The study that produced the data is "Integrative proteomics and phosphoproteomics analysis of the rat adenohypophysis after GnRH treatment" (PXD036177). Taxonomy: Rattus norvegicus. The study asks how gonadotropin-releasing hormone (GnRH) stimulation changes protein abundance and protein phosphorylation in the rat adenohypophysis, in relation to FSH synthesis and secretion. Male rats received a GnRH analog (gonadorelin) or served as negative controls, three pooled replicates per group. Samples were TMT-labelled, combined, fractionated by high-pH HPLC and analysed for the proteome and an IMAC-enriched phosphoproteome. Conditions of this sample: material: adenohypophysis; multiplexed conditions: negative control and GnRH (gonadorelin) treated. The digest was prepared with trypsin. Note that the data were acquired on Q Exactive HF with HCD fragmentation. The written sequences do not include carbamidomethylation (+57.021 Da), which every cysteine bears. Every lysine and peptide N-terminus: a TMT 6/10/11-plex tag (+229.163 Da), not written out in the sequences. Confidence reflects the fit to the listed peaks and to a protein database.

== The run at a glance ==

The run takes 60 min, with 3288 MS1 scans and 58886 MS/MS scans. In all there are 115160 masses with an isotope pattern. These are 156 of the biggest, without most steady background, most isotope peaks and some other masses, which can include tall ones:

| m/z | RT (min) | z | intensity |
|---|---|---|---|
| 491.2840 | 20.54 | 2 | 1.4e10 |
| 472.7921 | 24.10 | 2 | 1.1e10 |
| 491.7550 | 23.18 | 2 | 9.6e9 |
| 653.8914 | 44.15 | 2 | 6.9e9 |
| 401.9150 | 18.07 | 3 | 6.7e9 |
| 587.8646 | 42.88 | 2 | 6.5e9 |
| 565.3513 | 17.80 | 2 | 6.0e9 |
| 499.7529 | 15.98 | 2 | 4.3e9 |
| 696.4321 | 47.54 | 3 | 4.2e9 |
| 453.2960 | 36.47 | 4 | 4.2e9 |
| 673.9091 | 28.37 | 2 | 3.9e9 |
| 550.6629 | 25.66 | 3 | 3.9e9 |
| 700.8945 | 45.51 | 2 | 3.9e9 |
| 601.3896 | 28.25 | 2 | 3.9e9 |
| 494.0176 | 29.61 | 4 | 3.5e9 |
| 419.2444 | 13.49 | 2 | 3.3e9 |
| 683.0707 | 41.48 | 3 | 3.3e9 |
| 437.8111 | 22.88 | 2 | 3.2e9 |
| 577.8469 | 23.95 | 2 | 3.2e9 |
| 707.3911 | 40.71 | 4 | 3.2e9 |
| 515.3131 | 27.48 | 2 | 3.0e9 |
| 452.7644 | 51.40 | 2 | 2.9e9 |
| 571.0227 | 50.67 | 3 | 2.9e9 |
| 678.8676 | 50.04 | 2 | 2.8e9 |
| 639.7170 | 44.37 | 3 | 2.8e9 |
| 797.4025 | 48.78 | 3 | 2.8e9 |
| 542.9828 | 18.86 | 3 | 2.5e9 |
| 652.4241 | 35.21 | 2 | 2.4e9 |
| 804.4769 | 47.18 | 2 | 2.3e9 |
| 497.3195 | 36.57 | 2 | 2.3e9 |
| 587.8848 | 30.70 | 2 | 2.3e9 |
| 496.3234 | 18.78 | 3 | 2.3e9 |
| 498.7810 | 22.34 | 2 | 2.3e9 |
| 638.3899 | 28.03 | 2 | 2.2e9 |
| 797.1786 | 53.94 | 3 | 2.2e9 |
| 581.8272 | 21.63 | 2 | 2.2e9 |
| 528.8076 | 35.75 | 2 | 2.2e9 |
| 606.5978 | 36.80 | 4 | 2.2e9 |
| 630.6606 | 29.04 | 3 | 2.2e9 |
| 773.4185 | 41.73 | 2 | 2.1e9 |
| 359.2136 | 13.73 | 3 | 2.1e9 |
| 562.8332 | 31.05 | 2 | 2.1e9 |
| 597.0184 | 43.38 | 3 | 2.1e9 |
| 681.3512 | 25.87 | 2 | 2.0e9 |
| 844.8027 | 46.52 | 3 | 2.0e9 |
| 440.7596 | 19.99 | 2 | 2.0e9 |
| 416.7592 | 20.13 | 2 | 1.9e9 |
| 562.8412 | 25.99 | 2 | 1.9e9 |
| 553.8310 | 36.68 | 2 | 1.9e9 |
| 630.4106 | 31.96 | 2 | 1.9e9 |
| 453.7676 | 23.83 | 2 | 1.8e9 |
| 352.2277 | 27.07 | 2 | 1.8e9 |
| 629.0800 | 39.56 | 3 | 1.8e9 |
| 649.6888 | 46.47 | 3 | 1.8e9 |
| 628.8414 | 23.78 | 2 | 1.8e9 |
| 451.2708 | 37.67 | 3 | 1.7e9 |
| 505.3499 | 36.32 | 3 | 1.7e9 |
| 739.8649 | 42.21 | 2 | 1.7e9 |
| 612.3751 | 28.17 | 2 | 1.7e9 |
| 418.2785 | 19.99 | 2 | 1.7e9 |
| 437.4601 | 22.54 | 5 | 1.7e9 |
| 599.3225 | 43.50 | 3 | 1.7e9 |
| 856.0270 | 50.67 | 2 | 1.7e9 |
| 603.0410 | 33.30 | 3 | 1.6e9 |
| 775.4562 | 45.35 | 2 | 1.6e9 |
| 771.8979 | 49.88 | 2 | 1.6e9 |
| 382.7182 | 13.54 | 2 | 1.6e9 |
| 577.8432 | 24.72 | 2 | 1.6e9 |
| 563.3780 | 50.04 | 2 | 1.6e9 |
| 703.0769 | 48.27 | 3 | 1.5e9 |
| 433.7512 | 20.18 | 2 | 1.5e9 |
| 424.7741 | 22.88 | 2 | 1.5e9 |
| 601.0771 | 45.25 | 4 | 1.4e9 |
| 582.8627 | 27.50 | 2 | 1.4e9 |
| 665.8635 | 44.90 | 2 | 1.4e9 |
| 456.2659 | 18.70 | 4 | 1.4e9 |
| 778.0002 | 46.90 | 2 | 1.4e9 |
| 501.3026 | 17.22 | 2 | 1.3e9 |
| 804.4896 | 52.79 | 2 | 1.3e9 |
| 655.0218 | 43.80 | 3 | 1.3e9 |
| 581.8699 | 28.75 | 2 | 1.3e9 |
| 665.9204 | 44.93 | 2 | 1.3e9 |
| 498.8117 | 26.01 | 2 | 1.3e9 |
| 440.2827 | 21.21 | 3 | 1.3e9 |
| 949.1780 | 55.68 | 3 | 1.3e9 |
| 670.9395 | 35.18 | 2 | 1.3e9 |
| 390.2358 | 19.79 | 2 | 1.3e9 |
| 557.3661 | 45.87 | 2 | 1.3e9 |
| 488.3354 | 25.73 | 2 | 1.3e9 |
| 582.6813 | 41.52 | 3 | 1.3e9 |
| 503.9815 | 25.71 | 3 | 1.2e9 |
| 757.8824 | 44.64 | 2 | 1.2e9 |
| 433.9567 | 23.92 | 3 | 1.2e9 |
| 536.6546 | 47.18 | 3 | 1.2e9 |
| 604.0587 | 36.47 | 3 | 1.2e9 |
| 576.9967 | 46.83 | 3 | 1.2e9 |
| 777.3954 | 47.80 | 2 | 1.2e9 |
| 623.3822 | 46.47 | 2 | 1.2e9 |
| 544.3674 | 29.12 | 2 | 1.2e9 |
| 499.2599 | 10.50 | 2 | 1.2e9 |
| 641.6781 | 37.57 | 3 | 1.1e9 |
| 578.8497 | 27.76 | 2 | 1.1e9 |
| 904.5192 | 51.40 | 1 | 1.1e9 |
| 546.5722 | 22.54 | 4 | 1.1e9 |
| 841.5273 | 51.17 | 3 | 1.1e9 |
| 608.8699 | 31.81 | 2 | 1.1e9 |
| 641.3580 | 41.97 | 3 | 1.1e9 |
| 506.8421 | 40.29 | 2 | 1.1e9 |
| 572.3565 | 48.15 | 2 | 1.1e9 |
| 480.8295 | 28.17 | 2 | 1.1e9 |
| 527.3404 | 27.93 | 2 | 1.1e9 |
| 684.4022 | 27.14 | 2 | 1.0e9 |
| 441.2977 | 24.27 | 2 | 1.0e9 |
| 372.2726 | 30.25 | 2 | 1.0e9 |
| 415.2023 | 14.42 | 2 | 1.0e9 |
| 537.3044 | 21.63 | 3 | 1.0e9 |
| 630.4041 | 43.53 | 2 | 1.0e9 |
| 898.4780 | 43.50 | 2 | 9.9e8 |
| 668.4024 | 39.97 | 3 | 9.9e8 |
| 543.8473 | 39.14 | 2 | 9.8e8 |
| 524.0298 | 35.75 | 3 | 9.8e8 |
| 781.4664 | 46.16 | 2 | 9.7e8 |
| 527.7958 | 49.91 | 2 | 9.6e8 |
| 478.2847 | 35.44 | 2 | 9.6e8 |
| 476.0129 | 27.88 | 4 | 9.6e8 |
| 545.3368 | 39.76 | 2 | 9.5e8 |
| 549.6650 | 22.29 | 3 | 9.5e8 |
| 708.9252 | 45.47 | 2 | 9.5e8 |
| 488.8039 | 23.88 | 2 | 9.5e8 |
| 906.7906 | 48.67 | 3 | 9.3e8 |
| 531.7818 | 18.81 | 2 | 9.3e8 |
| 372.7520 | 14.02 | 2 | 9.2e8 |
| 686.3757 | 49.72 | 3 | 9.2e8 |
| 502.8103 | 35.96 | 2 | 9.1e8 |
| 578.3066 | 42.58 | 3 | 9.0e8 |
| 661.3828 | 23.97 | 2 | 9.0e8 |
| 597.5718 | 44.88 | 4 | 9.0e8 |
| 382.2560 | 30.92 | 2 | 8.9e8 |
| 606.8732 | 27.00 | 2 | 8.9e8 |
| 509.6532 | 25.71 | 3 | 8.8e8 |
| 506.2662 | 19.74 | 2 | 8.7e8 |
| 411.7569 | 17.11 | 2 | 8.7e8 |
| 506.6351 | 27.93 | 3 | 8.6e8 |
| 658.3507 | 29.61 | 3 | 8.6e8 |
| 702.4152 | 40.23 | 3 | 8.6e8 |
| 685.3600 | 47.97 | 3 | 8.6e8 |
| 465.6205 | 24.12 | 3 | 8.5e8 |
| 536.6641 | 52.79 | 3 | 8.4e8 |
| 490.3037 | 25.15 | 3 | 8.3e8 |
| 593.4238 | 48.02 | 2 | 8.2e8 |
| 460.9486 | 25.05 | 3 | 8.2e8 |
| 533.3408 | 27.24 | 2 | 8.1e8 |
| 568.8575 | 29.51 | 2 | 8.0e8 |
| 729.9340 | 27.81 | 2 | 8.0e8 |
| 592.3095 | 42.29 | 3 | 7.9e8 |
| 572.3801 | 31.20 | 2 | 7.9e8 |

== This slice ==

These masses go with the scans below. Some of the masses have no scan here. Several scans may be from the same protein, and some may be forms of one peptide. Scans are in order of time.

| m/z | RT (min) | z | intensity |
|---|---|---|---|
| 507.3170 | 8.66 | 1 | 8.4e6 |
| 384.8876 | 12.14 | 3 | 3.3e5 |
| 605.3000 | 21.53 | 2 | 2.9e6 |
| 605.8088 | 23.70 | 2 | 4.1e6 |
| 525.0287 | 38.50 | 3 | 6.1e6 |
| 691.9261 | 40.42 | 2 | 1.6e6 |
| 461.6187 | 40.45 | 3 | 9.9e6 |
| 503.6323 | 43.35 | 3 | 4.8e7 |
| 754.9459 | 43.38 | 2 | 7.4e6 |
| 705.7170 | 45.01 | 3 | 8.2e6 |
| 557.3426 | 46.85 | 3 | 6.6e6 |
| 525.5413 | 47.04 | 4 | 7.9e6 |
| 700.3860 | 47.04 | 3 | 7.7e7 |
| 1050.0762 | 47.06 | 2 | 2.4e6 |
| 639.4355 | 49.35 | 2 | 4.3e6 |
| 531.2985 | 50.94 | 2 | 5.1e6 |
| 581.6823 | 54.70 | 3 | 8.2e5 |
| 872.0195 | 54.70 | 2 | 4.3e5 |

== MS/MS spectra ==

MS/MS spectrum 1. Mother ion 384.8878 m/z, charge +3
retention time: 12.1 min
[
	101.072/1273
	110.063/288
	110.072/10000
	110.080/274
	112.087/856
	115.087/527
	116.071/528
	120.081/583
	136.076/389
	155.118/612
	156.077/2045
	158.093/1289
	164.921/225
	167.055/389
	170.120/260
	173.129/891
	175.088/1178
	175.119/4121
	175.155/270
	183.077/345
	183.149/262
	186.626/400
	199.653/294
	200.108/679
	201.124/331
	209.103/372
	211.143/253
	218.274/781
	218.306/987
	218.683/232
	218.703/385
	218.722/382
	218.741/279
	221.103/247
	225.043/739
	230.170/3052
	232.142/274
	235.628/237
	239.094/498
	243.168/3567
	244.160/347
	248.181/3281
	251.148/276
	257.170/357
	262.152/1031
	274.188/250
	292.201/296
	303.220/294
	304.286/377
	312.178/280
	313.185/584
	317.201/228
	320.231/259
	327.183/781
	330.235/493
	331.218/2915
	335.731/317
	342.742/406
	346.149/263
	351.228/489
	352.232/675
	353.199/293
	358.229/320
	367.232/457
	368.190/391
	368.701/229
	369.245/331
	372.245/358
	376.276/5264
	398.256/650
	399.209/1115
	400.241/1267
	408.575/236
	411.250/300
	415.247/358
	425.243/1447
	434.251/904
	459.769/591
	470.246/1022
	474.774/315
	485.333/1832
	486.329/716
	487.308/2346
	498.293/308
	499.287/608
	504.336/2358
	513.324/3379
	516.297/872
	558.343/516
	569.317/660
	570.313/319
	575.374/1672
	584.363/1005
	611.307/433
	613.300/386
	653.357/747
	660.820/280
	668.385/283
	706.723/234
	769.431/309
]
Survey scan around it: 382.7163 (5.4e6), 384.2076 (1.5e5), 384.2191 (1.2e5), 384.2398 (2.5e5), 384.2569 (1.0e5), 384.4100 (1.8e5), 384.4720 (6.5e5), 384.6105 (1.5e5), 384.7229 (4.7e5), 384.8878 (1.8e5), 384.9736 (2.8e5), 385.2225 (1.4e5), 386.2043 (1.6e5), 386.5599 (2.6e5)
Best hit: AWPVAHSR [0.40]; another sequence or form [0.60]
From: RCG51765 (rCG_51765, A6K345), if the peptide is right
Marked peaks:
110.072  immonium H
175.119  y1+
230.170  whole tag
158.093  y1-NH3+
399.209  y3+
262.152  y2+
470.246  y4+
112.087  immonium R-NH3
200.108  y3++
569.317  y5+
235.628  y4++

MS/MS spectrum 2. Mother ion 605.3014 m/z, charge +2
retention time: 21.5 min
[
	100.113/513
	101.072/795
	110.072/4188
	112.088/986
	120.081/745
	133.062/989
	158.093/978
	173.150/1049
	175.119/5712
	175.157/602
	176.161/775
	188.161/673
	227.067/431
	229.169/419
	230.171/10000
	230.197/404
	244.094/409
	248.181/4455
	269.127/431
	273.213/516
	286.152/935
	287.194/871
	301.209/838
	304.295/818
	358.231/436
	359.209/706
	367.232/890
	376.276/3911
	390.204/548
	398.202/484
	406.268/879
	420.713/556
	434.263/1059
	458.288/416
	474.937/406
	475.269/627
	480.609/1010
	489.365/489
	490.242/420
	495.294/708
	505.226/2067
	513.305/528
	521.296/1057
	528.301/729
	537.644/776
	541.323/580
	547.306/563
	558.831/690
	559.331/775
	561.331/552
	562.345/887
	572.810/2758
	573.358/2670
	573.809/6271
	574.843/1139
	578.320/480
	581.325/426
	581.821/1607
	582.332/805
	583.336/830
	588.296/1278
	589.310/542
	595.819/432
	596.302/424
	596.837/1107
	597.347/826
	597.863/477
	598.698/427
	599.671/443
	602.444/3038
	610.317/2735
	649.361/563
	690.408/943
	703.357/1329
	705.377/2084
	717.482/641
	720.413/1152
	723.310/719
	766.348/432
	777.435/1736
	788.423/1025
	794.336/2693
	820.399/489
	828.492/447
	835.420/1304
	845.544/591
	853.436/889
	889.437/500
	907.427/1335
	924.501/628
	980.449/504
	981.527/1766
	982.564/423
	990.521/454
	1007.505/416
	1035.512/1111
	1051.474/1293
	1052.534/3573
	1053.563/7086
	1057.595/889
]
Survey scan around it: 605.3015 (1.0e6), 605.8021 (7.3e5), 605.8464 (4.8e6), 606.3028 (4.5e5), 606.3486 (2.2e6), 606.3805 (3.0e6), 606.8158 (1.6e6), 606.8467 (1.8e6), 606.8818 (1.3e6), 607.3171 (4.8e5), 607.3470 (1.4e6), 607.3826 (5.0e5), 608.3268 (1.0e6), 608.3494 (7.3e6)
Best hit: CDMSALQR [0.90]
From: SWI/SNF-related matrix-associated actin-dependent regulator of chromatin subfamily A member 4 (Smarca4, Q8K1P7)
Marked peaks:
230.171  whole tag
175.119  y1+
794.336  b5+
705.377  y6+
505.226  b2+
907.427  b6+
112.088  immonium R-NH3
158.093  y1-NH3+
286.152  y2-NH3+
101.072  immonium Q
723.310  b4+
390.204  b1+
820.399  y7+
766.348  a5+
596.302  precursor-H2O++

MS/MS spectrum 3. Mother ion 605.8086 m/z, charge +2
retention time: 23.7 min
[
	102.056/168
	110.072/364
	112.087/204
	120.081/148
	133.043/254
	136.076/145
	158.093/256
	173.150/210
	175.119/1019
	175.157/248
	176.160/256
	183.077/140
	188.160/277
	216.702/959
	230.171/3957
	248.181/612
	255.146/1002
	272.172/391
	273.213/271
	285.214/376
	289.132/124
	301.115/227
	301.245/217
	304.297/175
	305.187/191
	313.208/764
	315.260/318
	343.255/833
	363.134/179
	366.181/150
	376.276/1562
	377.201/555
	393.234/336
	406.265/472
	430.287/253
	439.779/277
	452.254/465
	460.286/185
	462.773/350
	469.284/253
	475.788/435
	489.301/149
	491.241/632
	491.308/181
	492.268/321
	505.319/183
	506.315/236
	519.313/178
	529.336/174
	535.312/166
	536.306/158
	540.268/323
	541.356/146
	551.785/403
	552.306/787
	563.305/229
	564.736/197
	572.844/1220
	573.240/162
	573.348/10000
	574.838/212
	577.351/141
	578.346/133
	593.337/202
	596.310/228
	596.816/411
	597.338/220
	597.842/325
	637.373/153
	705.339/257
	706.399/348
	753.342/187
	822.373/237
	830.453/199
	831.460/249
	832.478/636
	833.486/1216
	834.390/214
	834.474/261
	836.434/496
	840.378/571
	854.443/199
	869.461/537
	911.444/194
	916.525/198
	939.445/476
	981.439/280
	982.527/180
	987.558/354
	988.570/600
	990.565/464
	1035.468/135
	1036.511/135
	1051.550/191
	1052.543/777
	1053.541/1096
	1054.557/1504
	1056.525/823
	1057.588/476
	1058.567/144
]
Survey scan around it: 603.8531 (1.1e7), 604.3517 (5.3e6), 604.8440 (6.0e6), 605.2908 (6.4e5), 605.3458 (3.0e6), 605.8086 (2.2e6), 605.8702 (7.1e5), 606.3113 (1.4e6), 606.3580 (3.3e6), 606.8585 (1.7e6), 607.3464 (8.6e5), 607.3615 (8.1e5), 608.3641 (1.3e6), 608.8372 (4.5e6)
Best hit: FESCSVPR [0.90]
From: Guanylate cyclase soluble subunit alpha-1 (Gucy1a1, P19686)
Marked peaks:
230.171  whole tag
175.119  y1+
255.146  y2-NH3+
840.378  b5+
939.445  b6+
272.172  y2+
705.339  y6+
158.093  y1-NH3+
133.043  immonium C(cam)
822.373  b5-H2O+
834.390  y7+
112.087  immonium R-NH3
753.342  b4+
102.056  immonium E
120.081  immonium F
1036.511  b7+

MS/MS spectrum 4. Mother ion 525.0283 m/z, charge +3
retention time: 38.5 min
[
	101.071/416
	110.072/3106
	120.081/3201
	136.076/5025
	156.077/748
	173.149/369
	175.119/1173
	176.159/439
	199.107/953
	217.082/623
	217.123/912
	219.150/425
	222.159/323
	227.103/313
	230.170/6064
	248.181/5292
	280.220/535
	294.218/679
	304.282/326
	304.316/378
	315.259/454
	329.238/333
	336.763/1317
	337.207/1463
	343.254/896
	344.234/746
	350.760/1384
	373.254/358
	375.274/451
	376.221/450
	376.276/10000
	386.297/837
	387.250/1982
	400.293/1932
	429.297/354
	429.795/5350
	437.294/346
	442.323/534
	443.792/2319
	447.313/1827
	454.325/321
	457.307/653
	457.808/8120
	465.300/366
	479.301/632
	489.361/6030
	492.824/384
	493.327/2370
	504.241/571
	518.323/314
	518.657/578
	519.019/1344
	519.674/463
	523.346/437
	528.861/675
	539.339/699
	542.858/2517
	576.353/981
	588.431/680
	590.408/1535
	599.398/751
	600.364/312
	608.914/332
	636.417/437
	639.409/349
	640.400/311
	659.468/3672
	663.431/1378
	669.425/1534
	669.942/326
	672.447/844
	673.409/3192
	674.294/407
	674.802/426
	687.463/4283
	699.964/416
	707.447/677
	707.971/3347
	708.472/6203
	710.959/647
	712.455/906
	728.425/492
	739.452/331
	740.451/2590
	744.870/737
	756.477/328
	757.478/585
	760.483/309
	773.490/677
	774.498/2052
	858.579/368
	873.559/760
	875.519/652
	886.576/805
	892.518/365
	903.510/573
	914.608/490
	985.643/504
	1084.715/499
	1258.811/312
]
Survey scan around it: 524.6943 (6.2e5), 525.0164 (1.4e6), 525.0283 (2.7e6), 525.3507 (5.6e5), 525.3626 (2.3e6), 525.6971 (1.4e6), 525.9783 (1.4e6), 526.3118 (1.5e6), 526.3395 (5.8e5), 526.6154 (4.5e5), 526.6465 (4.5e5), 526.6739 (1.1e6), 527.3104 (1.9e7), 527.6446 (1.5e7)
Best hit: KIVDAVIK [0.99]
From: SWI/SNF-related matrix-associated actin-dependent regulator of chromatin subfamily A member 4 (Smarca4, Q8K1P7)
Marked peaks:
376.276  y1+
457.808  b4++
230.170  whole tag
489.361  y2+
659.468  y4+
542.858  b6++
493.327  b5++
774.498  y5+
400.293  b3++
350.760  b2++
519.019  precursor-H2O+++
873.559  y6+
599.398  b7++
588.431  y3+
294.218  b1++
985.643  b5+
1084.715  b6+
914.608  b4+
756.477  y5-H2O+

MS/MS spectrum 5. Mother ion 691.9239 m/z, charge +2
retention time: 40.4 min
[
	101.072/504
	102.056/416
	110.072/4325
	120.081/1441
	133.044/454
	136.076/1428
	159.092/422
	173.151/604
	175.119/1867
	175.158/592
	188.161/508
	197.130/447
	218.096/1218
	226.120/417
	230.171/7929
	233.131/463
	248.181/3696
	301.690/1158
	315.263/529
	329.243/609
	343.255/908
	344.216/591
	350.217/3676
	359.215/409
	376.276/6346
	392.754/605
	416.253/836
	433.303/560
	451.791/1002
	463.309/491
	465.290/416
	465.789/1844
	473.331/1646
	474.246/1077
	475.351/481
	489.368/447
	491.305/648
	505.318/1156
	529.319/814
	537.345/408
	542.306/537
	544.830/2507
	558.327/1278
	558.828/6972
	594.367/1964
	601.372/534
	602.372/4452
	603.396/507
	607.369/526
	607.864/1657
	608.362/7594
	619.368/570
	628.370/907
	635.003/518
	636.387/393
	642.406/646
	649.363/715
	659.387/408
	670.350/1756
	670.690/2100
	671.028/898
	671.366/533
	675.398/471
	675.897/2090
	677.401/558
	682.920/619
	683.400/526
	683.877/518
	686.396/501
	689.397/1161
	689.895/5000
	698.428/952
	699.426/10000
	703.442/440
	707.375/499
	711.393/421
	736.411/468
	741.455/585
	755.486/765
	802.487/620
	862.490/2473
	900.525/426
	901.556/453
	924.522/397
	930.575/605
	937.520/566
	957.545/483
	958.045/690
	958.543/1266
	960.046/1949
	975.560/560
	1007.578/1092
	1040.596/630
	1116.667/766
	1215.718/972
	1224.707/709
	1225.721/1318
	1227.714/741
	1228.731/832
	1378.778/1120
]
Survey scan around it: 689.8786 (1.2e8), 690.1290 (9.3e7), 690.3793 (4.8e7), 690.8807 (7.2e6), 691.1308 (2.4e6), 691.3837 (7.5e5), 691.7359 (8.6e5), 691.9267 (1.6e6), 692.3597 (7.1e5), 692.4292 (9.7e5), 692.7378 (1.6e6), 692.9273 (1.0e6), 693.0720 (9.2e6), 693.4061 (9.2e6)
Best hit: LGELLHDK [0.90]
From: N-alpha-acetyltransferase 35, NatC auxiliary subunit (Naa35, Q6DKG0)
Marked peaks:
230.171  whole tag
376.276  y1+
110.072  immonium H
1007.578  b7+
343.255  b1+
628.370  y3+
529.319  b3+
755.486  b5+
491.305  y2+
642.406  b4+
1040.596  y7+
682.920  precursor-H2O++
741.455  y4+
315.263  a1+
102.056  immonium E

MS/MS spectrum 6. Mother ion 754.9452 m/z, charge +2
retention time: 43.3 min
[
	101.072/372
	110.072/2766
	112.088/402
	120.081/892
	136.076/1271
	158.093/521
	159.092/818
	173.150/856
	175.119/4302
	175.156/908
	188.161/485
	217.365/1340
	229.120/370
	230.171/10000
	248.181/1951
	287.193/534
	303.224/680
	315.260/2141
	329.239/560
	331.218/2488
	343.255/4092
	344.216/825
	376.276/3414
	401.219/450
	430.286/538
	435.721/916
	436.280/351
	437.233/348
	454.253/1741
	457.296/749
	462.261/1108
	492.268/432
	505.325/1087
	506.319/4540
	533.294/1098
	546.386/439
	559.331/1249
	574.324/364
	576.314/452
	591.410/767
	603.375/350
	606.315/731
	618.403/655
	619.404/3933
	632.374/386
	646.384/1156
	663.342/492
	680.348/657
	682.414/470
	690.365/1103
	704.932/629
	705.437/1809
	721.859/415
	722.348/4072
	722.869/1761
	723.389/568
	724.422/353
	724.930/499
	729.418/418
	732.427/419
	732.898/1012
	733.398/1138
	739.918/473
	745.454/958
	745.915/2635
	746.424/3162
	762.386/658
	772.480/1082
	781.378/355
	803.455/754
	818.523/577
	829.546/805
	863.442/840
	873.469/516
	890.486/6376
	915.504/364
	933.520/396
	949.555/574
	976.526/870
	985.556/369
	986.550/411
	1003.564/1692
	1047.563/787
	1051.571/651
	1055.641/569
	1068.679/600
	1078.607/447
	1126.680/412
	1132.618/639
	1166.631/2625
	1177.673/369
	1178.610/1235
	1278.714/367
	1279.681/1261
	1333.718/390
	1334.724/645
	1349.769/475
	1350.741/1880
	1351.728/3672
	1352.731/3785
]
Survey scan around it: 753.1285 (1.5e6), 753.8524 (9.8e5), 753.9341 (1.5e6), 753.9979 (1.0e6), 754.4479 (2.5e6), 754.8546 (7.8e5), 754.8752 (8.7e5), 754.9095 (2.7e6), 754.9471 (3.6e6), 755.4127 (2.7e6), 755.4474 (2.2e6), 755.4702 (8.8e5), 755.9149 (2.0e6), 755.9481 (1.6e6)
Best hit: IYIPLPEAHAR [0.99]
From: Vacuolar protein sorting 4 homolog B (Vps4b, A0ABK0L781)
Marked peaks:
230.171  whole tag
890.486  y8+
506.319  b2+
175.119  y1+
343.255  b1+
619.404  b3+
746.424  precursor-NH3++
110.072  immonium H
1166.631  y10+
315.260  a1+
454.253  y4+
1003.564  y9+
136.076  immonium Y
829.546  b5+
591.410  a3+
680.348  y6+
1055.641  b7+
158.093  y1-NH3+
873.469  y8-NH3+
1126.680  b8+
986.550  y9-NH3+
112.088  immonium R-NH3
632.374  b9++
985.556  y9-H2O+
437.233  y4-NH3+
Further peaks fit a co-eluting peptide: TMALTWASSGVR/2 at m/z 754.91, with b2+ 462.261, b3+ 533.294, y6+ 576.314, b4+ 646.384, y7+ 762.386, y8+ 863.442, y9+ 976.526, y10+ 1047.563, b9+ 1178.610

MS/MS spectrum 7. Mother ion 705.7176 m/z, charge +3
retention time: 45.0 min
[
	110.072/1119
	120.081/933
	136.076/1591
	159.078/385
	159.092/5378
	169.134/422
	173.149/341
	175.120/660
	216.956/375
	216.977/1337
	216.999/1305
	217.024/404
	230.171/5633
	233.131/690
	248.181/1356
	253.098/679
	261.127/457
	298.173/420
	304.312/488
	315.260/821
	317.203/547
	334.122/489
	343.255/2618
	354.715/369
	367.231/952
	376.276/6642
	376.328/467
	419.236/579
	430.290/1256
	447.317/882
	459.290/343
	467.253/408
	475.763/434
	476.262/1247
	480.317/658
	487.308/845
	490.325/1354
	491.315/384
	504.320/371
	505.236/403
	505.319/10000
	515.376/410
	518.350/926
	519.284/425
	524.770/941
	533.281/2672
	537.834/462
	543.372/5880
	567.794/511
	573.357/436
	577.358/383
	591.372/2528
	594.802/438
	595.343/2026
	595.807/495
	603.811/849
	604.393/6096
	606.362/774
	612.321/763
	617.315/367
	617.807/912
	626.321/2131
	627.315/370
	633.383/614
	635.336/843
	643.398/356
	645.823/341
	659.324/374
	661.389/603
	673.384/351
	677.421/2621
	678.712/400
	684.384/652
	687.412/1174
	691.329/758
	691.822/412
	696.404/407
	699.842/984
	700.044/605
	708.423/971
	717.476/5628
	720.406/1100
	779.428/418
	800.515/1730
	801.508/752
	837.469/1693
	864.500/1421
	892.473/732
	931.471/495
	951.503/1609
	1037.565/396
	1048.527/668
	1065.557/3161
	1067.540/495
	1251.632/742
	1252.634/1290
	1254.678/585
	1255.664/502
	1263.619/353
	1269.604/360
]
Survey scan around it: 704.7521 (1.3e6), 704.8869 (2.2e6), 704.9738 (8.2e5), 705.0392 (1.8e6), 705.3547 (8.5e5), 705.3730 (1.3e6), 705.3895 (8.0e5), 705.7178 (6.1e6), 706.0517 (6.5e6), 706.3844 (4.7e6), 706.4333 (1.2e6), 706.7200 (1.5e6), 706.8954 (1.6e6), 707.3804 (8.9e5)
Best hit: HLDLENNWM(ox)LVEK [0.99]
From: Adenosine kinase (Adk, Q64640)
Marked peaks:
505.319  y2+
376.276  y1+
604.393  y3+
230.171  whole tag
717.476  y4+
159.092  immonium W
1065.557  b7+
533.281  b7++
626.321  b8++
595.343  b3+
800.515  y5-CH4SO+
837.469  b5+
951.503  b6+
864.500  y5+
476.262  b6++
110.072  immonium H
699.842  b9++
708.423  b4+
367.231  b1+
524.770  b7-NH3++
617.807  b8-NH3++
487.308  y2-H2O+
691.329  b9-NH3++
1251.632  b8+
233.131  int(M(ox)L-CO)
1048.527  b7-NH3+
480.317  b2+
684.384  precursor-CH4SO+++
700.044  precursor-NH3+++
419.236  b5++
334.122  int(WM(ox))
261.127  int(M(ox)L)
298.173  b3++
467.253  b6-H2O++
1037.565  a7+
354.715  b4++
617.315  b8-H2O++

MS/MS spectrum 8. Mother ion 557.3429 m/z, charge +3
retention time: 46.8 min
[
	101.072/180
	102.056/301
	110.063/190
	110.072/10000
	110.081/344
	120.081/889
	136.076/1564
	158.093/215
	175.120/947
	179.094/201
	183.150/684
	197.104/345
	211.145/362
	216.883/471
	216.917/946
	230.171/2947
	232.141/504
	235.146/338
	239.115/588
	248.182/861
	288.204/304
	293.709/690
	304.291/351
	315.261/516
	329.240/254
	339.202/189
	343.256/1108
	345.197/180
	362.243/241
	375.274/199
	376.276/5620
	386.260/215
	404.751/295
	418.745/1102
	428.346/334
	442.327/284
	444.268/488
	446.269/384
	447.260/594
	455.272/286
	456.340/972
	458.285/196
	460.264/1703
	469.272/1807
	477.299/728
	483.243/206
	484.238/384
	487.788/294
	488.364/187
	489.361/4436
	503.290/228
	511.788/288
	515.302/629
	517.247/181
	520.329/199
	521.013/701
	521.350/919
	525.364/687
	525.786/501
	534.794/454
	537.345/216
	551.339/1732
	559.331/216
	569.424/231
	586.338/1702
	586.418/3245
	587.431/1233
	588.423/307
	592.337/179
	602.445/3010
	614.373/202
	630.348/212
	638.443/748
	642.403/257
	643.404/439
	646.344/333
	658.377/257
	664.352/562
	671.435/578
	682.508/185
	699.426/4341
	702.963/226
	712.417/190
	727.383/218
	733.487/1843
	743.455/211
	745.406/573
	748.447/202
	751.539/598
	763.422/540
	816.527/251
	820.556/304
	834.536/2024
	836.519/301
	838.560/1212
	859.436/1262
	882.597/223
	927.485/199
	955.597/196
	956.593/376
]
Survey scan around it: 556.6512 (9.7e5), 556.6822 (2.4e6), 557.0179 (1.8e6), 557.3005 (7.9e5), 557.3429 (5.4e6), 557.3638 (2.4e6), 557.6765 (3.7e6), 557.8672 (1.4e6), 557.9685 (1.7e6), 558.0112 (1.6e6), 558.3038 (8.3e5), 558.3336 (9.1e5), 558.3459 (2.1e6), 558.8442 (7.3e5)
Best hit: VDAALHTMLLK [0.99]
From: N-alpha-acetyltransferase 35, NatC auxiliary subunit (Naa35, Q6DKG0)
Marked peaks:
110.072  immonium H
376.276  y1+
489.361  y2+
699.426  b5+
602.445  y3+
230.171  whole tag
834.536  y5+
733.487  y4+
469.272  b7++
551.339  precursor-H2O+++
460.264  b7-H2O++
586.338  b4+
418.745  b6++
477.299  y6-H2O++
515.302  b3+
239.115  int(HT)
671.435  a5+
525.786  b8-H2O++
444.268  b2+
534.794  b8++
329.240  b1+
816.527  y5-H2O+
483.243  int(LHTM)

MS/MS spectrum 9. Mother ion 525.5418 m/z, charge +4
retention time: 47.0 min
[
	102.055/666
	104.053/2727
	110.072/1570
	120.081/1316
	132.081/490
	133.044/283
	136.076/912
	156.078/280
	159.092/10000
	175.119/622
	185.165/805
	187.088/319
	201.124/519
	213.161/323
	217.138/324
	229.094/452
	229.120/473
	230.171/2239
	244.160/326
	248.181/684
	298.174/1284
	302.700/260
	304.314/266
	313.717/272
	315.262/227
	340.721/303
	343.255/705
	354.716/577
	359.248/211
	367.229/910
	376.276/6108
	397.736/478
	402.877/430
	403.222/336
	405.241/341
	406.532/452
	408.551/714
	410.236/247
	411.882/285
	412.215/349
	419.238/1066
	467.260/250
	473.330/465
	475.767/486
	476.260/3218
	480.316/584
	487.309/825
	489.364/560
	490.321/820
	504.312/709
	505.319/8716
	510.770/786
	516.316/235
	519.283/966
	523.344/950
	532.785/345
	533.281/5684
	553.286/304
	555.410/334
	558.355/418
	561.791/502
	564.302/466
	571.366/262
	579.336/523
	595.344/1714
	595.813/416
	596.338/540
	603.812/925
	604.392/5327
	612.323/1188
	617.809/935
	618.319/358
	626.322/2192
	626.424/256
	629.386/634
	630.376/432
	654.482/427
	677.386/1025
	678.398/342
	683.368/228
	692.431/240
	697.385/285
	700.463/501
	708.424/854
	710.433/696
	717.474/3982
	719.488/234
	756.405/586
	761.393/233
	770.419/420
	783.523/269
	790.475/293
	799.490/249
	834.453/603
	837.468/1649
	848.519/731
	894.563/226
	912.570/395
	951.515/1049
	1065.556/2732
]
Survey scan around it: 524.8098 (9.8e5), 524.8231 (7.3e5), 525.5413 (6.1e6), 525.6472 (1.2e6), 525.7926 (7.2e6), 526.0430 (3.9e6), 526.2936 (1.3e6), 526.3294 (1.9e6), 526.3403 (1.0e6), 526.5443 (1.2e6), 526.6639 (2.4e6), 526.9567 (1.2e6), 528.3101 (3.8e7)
Compared with scan 7, the neutral mass is about 15.99 Da lighter. Recurring here: scan 7's b6++, b7+, b7++, b8++, y1+, y2+, y3+ and y4+. Moved by the same mass: scan 7's y5+ to 848.519.
Best hit: HLDLENNWMLVEK [0.99]
From: Adenosine kinase (Adk, Q64640)
Marked peaks:
159.092  immonium W
505.319  y2+
376.276  y1+
533.281  b7++
604.392  y3+
717.474  y4+
476.260  b6++
1065.556  b7+
104.053  immonium M
230.171  whole tag
626.322  b8++
595.344  b3+
837.468  b5+
110.072  immonium H
298.174  b3++
419.238  b5++
951.515  b6+
617.809  b8-NH3++
367.229  b1+
708.424  b4+
487.309  y2-H2O+
185.165  int(LV-CO)
848.519  y5+
102.055  immonium E
480.316  b2+
354.716  b4++
201.124  int(LD-CO)
229.120  int(LD)
229.094  int(NN)
244.160  y2-H2O++
213.161  int(LV)
302.700  y3++
467.260  b6-H2O++
410.236  b5-H2O++
359.248  y1-NH3+

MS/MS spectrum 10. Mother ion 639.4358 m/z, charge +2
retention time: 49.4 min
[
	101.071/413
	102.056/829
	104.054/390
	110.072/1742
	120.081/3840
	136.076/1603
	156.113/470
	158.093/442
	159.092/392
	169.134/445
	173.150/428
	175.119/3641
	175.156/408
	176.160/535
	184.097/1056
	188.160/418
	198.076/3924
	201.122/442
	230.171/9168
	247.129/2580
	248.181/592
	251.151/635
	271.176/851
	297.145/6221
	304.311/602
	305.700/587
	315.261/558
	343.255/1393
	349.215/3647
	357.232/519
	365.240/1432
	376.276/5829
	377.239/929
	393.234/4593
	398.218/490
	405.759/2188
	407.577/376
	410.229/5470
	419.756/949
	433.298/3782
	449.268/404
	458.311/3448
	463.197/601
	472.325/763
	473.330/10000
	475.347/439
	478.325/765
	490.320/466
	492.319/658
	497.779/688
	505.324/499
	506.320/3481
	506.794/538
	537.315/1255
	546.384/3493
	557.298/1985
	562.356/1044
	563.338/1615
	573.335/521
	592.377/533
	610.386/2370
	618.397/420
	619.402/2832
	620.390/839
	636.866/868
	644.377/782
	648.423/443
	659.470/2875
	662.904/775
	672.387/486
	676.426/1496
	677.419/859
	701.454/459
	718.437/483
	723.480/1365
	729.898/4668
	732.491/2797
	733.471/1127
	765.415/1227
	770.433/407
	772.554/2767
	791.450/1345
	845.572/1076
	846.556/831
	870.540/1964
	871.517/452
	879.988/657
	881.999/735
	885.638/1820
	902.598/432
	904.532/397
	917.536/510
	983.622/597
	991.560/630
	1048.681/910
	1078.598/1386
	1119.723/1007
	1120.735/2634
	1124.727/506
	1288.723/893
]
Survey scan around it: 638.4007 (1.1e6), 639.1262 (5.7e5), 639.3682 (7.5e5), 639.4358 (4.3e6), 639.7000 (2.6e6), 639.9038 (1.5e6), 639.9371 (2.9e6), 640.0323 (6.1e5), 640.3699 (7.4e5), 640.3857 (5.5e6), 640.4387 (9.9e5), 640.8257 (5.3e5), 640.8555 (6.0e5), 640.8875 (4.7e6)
Best hit: YILLLGK [0.99]
From: Nucleolar protein 11 (Nol11, A0A0G2K1A9)
Marked peaks:
230.171  whole tag
376.276  y1+
393.234  b1+
433.298  y2+
546.384  y3+
506.320  b2+
659.470  y4+
619.402  b3+
732.491  b4+
772.554  y5+
885.638  y6+
136.076  immonium Y
365.240  a1+
845.572  b5+
478.325  a2+
902.598  b6+

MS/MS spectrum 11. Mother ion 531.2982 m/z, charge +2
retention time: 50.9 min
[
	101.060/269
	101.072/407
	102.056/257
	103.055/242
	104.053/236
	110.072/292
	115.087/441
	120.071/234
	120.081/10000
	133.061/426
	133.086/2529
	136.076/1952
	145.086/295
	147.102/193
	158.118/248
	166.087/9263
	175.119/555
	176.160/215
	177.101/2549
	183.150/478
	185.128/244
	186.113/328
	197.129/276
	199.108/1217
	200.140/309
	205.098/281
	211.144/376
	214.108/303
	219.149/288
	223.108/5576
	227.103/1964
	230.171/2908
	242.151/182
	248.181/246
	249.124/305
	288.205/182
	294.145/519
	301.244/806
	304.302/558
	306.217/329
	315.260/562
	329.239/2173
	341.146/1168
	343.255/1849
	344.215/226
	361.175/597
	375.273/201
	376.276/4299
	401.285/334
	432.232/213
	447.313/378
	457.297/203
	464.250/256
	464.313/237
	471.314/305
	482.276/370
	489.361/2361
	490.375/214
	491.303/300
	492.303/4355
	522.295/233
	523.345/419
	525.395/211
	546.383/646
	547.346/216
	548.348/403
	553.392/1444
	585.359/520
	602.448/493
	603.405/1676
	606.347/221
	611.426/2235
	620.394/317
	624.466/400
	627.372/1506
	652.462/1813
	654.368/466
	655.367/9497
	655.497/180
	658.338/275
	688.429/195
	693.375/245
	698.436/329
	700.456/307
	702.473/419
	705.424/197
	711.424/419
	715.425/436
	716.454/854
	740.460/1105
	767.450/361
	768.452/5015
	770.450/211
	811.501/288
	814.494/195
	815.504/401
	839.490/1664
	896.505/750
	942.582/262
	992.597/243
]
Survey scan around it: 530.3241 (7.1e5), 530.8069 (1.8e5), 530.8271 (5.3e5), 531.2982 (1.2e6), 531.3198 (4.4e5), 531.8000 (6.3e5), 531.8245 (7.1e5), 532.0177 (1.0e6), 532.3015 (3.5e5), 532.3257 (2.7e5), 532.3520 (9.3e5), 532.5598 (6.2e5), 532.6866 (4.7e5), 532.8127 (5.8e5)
Best hit: VYYIAGF [0.95]
From: Adenosine kinase (Adk, Q64640)
Marked peaks:
120.081  immonium F
655.367  b3+
166.087  y1+
223.108  y2+
768.452  b4+
492.303  b2+
230.171  whole tag
329.239  b1+
136.076  immonium Y
839.490  b5+
627.372  a3+
740.460  a4+
301.244  a1+
896.505  b6+
294.145  y3+
205.098  y2-H2O+
185.128  int(IA)
464.313  a2+
522.295  precursor-H2O++
242.151  int(IAG)

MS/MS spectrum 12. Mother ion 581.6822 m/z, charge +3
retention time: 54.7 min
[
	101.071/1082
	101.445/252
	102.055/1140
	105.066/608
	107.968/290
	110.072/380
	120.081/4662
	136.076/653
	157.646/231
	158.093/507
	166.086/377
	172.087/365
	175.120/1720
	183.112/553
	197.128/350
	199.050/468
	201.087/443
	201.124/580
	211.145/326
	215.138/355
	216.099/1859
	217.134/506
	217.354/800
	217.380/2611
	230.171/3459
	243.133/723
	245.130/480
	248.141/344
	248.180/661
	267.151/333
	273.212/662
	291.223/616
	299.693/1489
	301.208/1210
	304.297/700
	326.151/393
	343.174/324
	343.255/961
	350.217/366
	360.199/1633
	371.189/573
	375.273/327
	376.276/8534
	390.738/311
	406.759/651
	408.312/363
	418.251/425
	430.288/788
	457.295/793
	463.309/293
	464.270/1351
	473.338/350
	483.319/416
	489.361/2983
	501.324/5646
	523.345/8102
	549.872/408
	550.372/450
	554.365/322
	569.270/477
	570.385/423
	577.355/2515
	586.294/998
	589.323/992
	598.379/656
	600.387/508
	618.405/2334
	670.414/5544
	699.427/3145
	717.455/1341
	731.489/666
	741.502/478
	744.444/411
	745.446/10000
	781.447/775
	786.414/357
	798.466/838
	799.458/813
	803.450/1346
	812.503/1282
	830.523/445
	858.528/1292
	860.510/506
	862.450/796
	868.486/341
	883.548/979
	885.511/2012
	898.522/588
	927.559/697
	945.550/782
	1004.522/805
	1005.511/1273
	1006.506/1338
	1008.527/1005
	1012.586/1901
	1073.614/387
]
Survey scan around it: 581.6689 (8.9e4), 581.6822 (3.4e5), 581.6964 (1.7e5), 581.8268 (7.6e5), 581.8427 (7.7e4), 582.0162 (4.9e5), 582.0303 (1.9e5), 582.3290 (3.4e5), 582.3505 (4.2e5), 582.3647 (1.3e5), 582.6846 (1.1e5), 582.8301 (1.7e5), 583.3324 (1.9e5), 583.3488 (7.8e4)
Best hit: LSAPFISQFFK [0.99]
From: Adenosine kinase (Adk, Q64640)
Marked peaks:
745.446  b5+
376.276  y1+
523.345  y2+
501.324  b3+
670.414  y3+
120.081  immonium F
230.171  whole tag
885.511  y5+
216.099  int(SQ)
717.455  a5+
858.528  b6+
101.071  immonium Q
343.255  b1+
798.466  y4+
430.288  b2+
781.447  y4-NH3+
927.559  b7-H2O+
598.379  b4+
201.124  int(IS)
183.112  int(IS-H2O)
217.134  int(PF-CO)
245.130  int(PF)
570.385  a4+
483.319  b3-H2O+
1073.614  b8+
868.486  y5-NH3+

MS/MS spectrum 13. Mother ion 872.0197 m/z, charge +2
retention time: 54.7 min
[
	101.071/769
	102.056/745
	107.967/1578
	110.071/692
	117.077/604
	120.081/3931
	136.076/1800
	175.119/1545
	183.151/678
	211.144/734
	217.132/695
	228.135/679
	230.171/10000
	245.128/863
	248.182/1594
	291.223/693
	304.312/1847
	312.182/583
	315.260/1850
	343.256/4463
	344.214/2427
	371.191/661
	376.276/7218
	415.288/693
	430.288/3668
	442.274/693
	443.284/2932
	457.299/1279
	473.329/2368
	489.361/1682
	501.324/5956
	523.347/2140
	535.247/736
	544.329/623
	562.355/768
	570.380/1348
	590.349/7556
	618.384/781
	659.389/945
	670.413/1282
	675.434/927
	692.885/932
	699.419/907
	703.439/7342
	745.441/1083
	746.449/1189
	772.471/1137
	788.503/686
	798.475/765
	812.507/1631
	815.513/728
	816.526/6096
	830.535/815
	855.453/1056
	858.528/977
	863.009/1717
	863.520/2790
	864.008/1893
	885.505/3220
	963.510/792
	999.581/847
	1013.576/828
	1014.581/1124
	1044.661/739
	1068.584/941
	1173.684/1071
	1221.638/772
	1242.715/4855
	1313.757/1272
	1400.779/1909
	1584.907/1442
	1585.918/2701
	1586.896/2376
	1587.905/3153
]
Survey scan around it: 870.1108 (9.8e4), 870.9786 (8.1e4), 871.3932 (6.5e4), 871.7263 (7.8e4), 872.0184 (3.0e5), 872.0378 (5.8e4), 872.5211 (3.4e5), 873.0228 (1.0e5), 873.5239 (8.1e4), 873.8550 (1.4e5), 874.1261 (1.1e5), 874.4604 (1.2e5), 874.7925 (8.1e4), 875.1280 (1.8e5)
The same neutral mass as scan 12, in a different charge state and at about the same time. Shared peaks include that scan's b3+, b5+, b6+, y1+, y2+, y3+, y4+ and y5+.
Best hit: LSAPFISQFFK [0.99]
From: Adenosine kinase (Adk, Q64640)
Marked peaks:
230.171  whole tag
376.276  y1+
501.324  b3+
1242.715  y8+
343.256  b1+
120.081  immonium F
430.288  b2+
885.505  y5+
473.329  a3+
523.347  y2+
1400.779  y10+
315.260  a1+
863.009  precursor-H2O++
670.413  y3+
1313.757  y9+
745.441  b5+
858.528  b6+
830.535  a6+
101.071  immonium Q
798.475  y4+

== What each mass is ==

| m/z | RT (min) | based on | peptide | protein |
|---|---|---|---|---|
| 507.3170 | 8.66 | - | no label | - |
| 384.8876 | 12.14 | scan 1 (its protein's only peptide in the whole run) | AWPVAHSR (only a guess) | RCG51765 (A6K345), if the peptide is right (rests on one peptide) |
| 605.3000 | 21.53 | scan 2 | CDMSALQR | Smarca4 |
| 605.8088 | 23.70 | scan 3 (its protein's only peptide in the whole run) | FESCSVPR | Gucy1a1 (rests on one peptide) |
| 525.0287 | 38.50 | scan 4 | KIVDAVIK | Smarca4 |
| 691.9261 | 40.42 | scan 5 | LGELLHDK | Naa35 |
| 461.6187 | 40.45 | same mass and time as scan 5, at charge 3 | LGELLHDK | Naa35 |
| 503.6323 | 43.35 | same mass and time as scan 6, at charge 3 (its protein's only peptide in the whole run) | IYIPLPEAHAR | Vps4b (rests on one peptide) |
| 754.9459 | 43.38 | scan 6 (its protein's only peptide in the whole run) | IYIPLPEAHAR | Vps4b (rests on one peptide) |
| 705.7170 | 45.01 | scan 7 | HLDLENNWM(ox)LVEK | Adk |
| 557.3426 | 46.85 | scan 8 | VDAALHTMLLK | Naa35 |
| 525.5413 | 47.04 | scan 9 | HLDLENNWMLVEK | Adk |
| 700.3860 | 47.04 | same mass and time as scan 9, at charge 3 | HLDLENNWMLVEK | Adk |
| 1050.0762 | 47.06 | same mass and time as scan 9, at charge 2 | HLDLENNWMLVEK | Adk |
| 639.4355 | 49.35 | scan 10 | YILLLGK | Nol11 |
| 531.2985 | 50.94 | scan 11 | VYYIAGF | Adk |
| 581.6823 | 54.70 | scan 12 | LSAPFISQFFK | Adk |
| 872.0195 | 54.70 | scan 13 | LSAPFISQFFK | Adk |

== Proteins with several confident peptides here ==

- Scans 2 and 4: 2 peptides of SWI/SNF-related matrix-associated actin-dependent regulator of chromatin subfamily A member 4 (Smarca4, Q8K1P7). These scans cover residues 998-1005 and 1431-1438 of its 1613 residues.
- Scans 5 and 8: 2 peptides of N-alpha-acetyltransferase 35, NatC auxiliary subunit (Naa35, Q6DKG0). These scans cover residues 45-52 and 467-477 of its 725 residues.
- Scans 7, 9, 11, 12 and 13: 3 peptides of Adenosine kinase (Adk, Q64640). These scans cover residues 165-177, 180-186 and 213-223 of its 361 residues.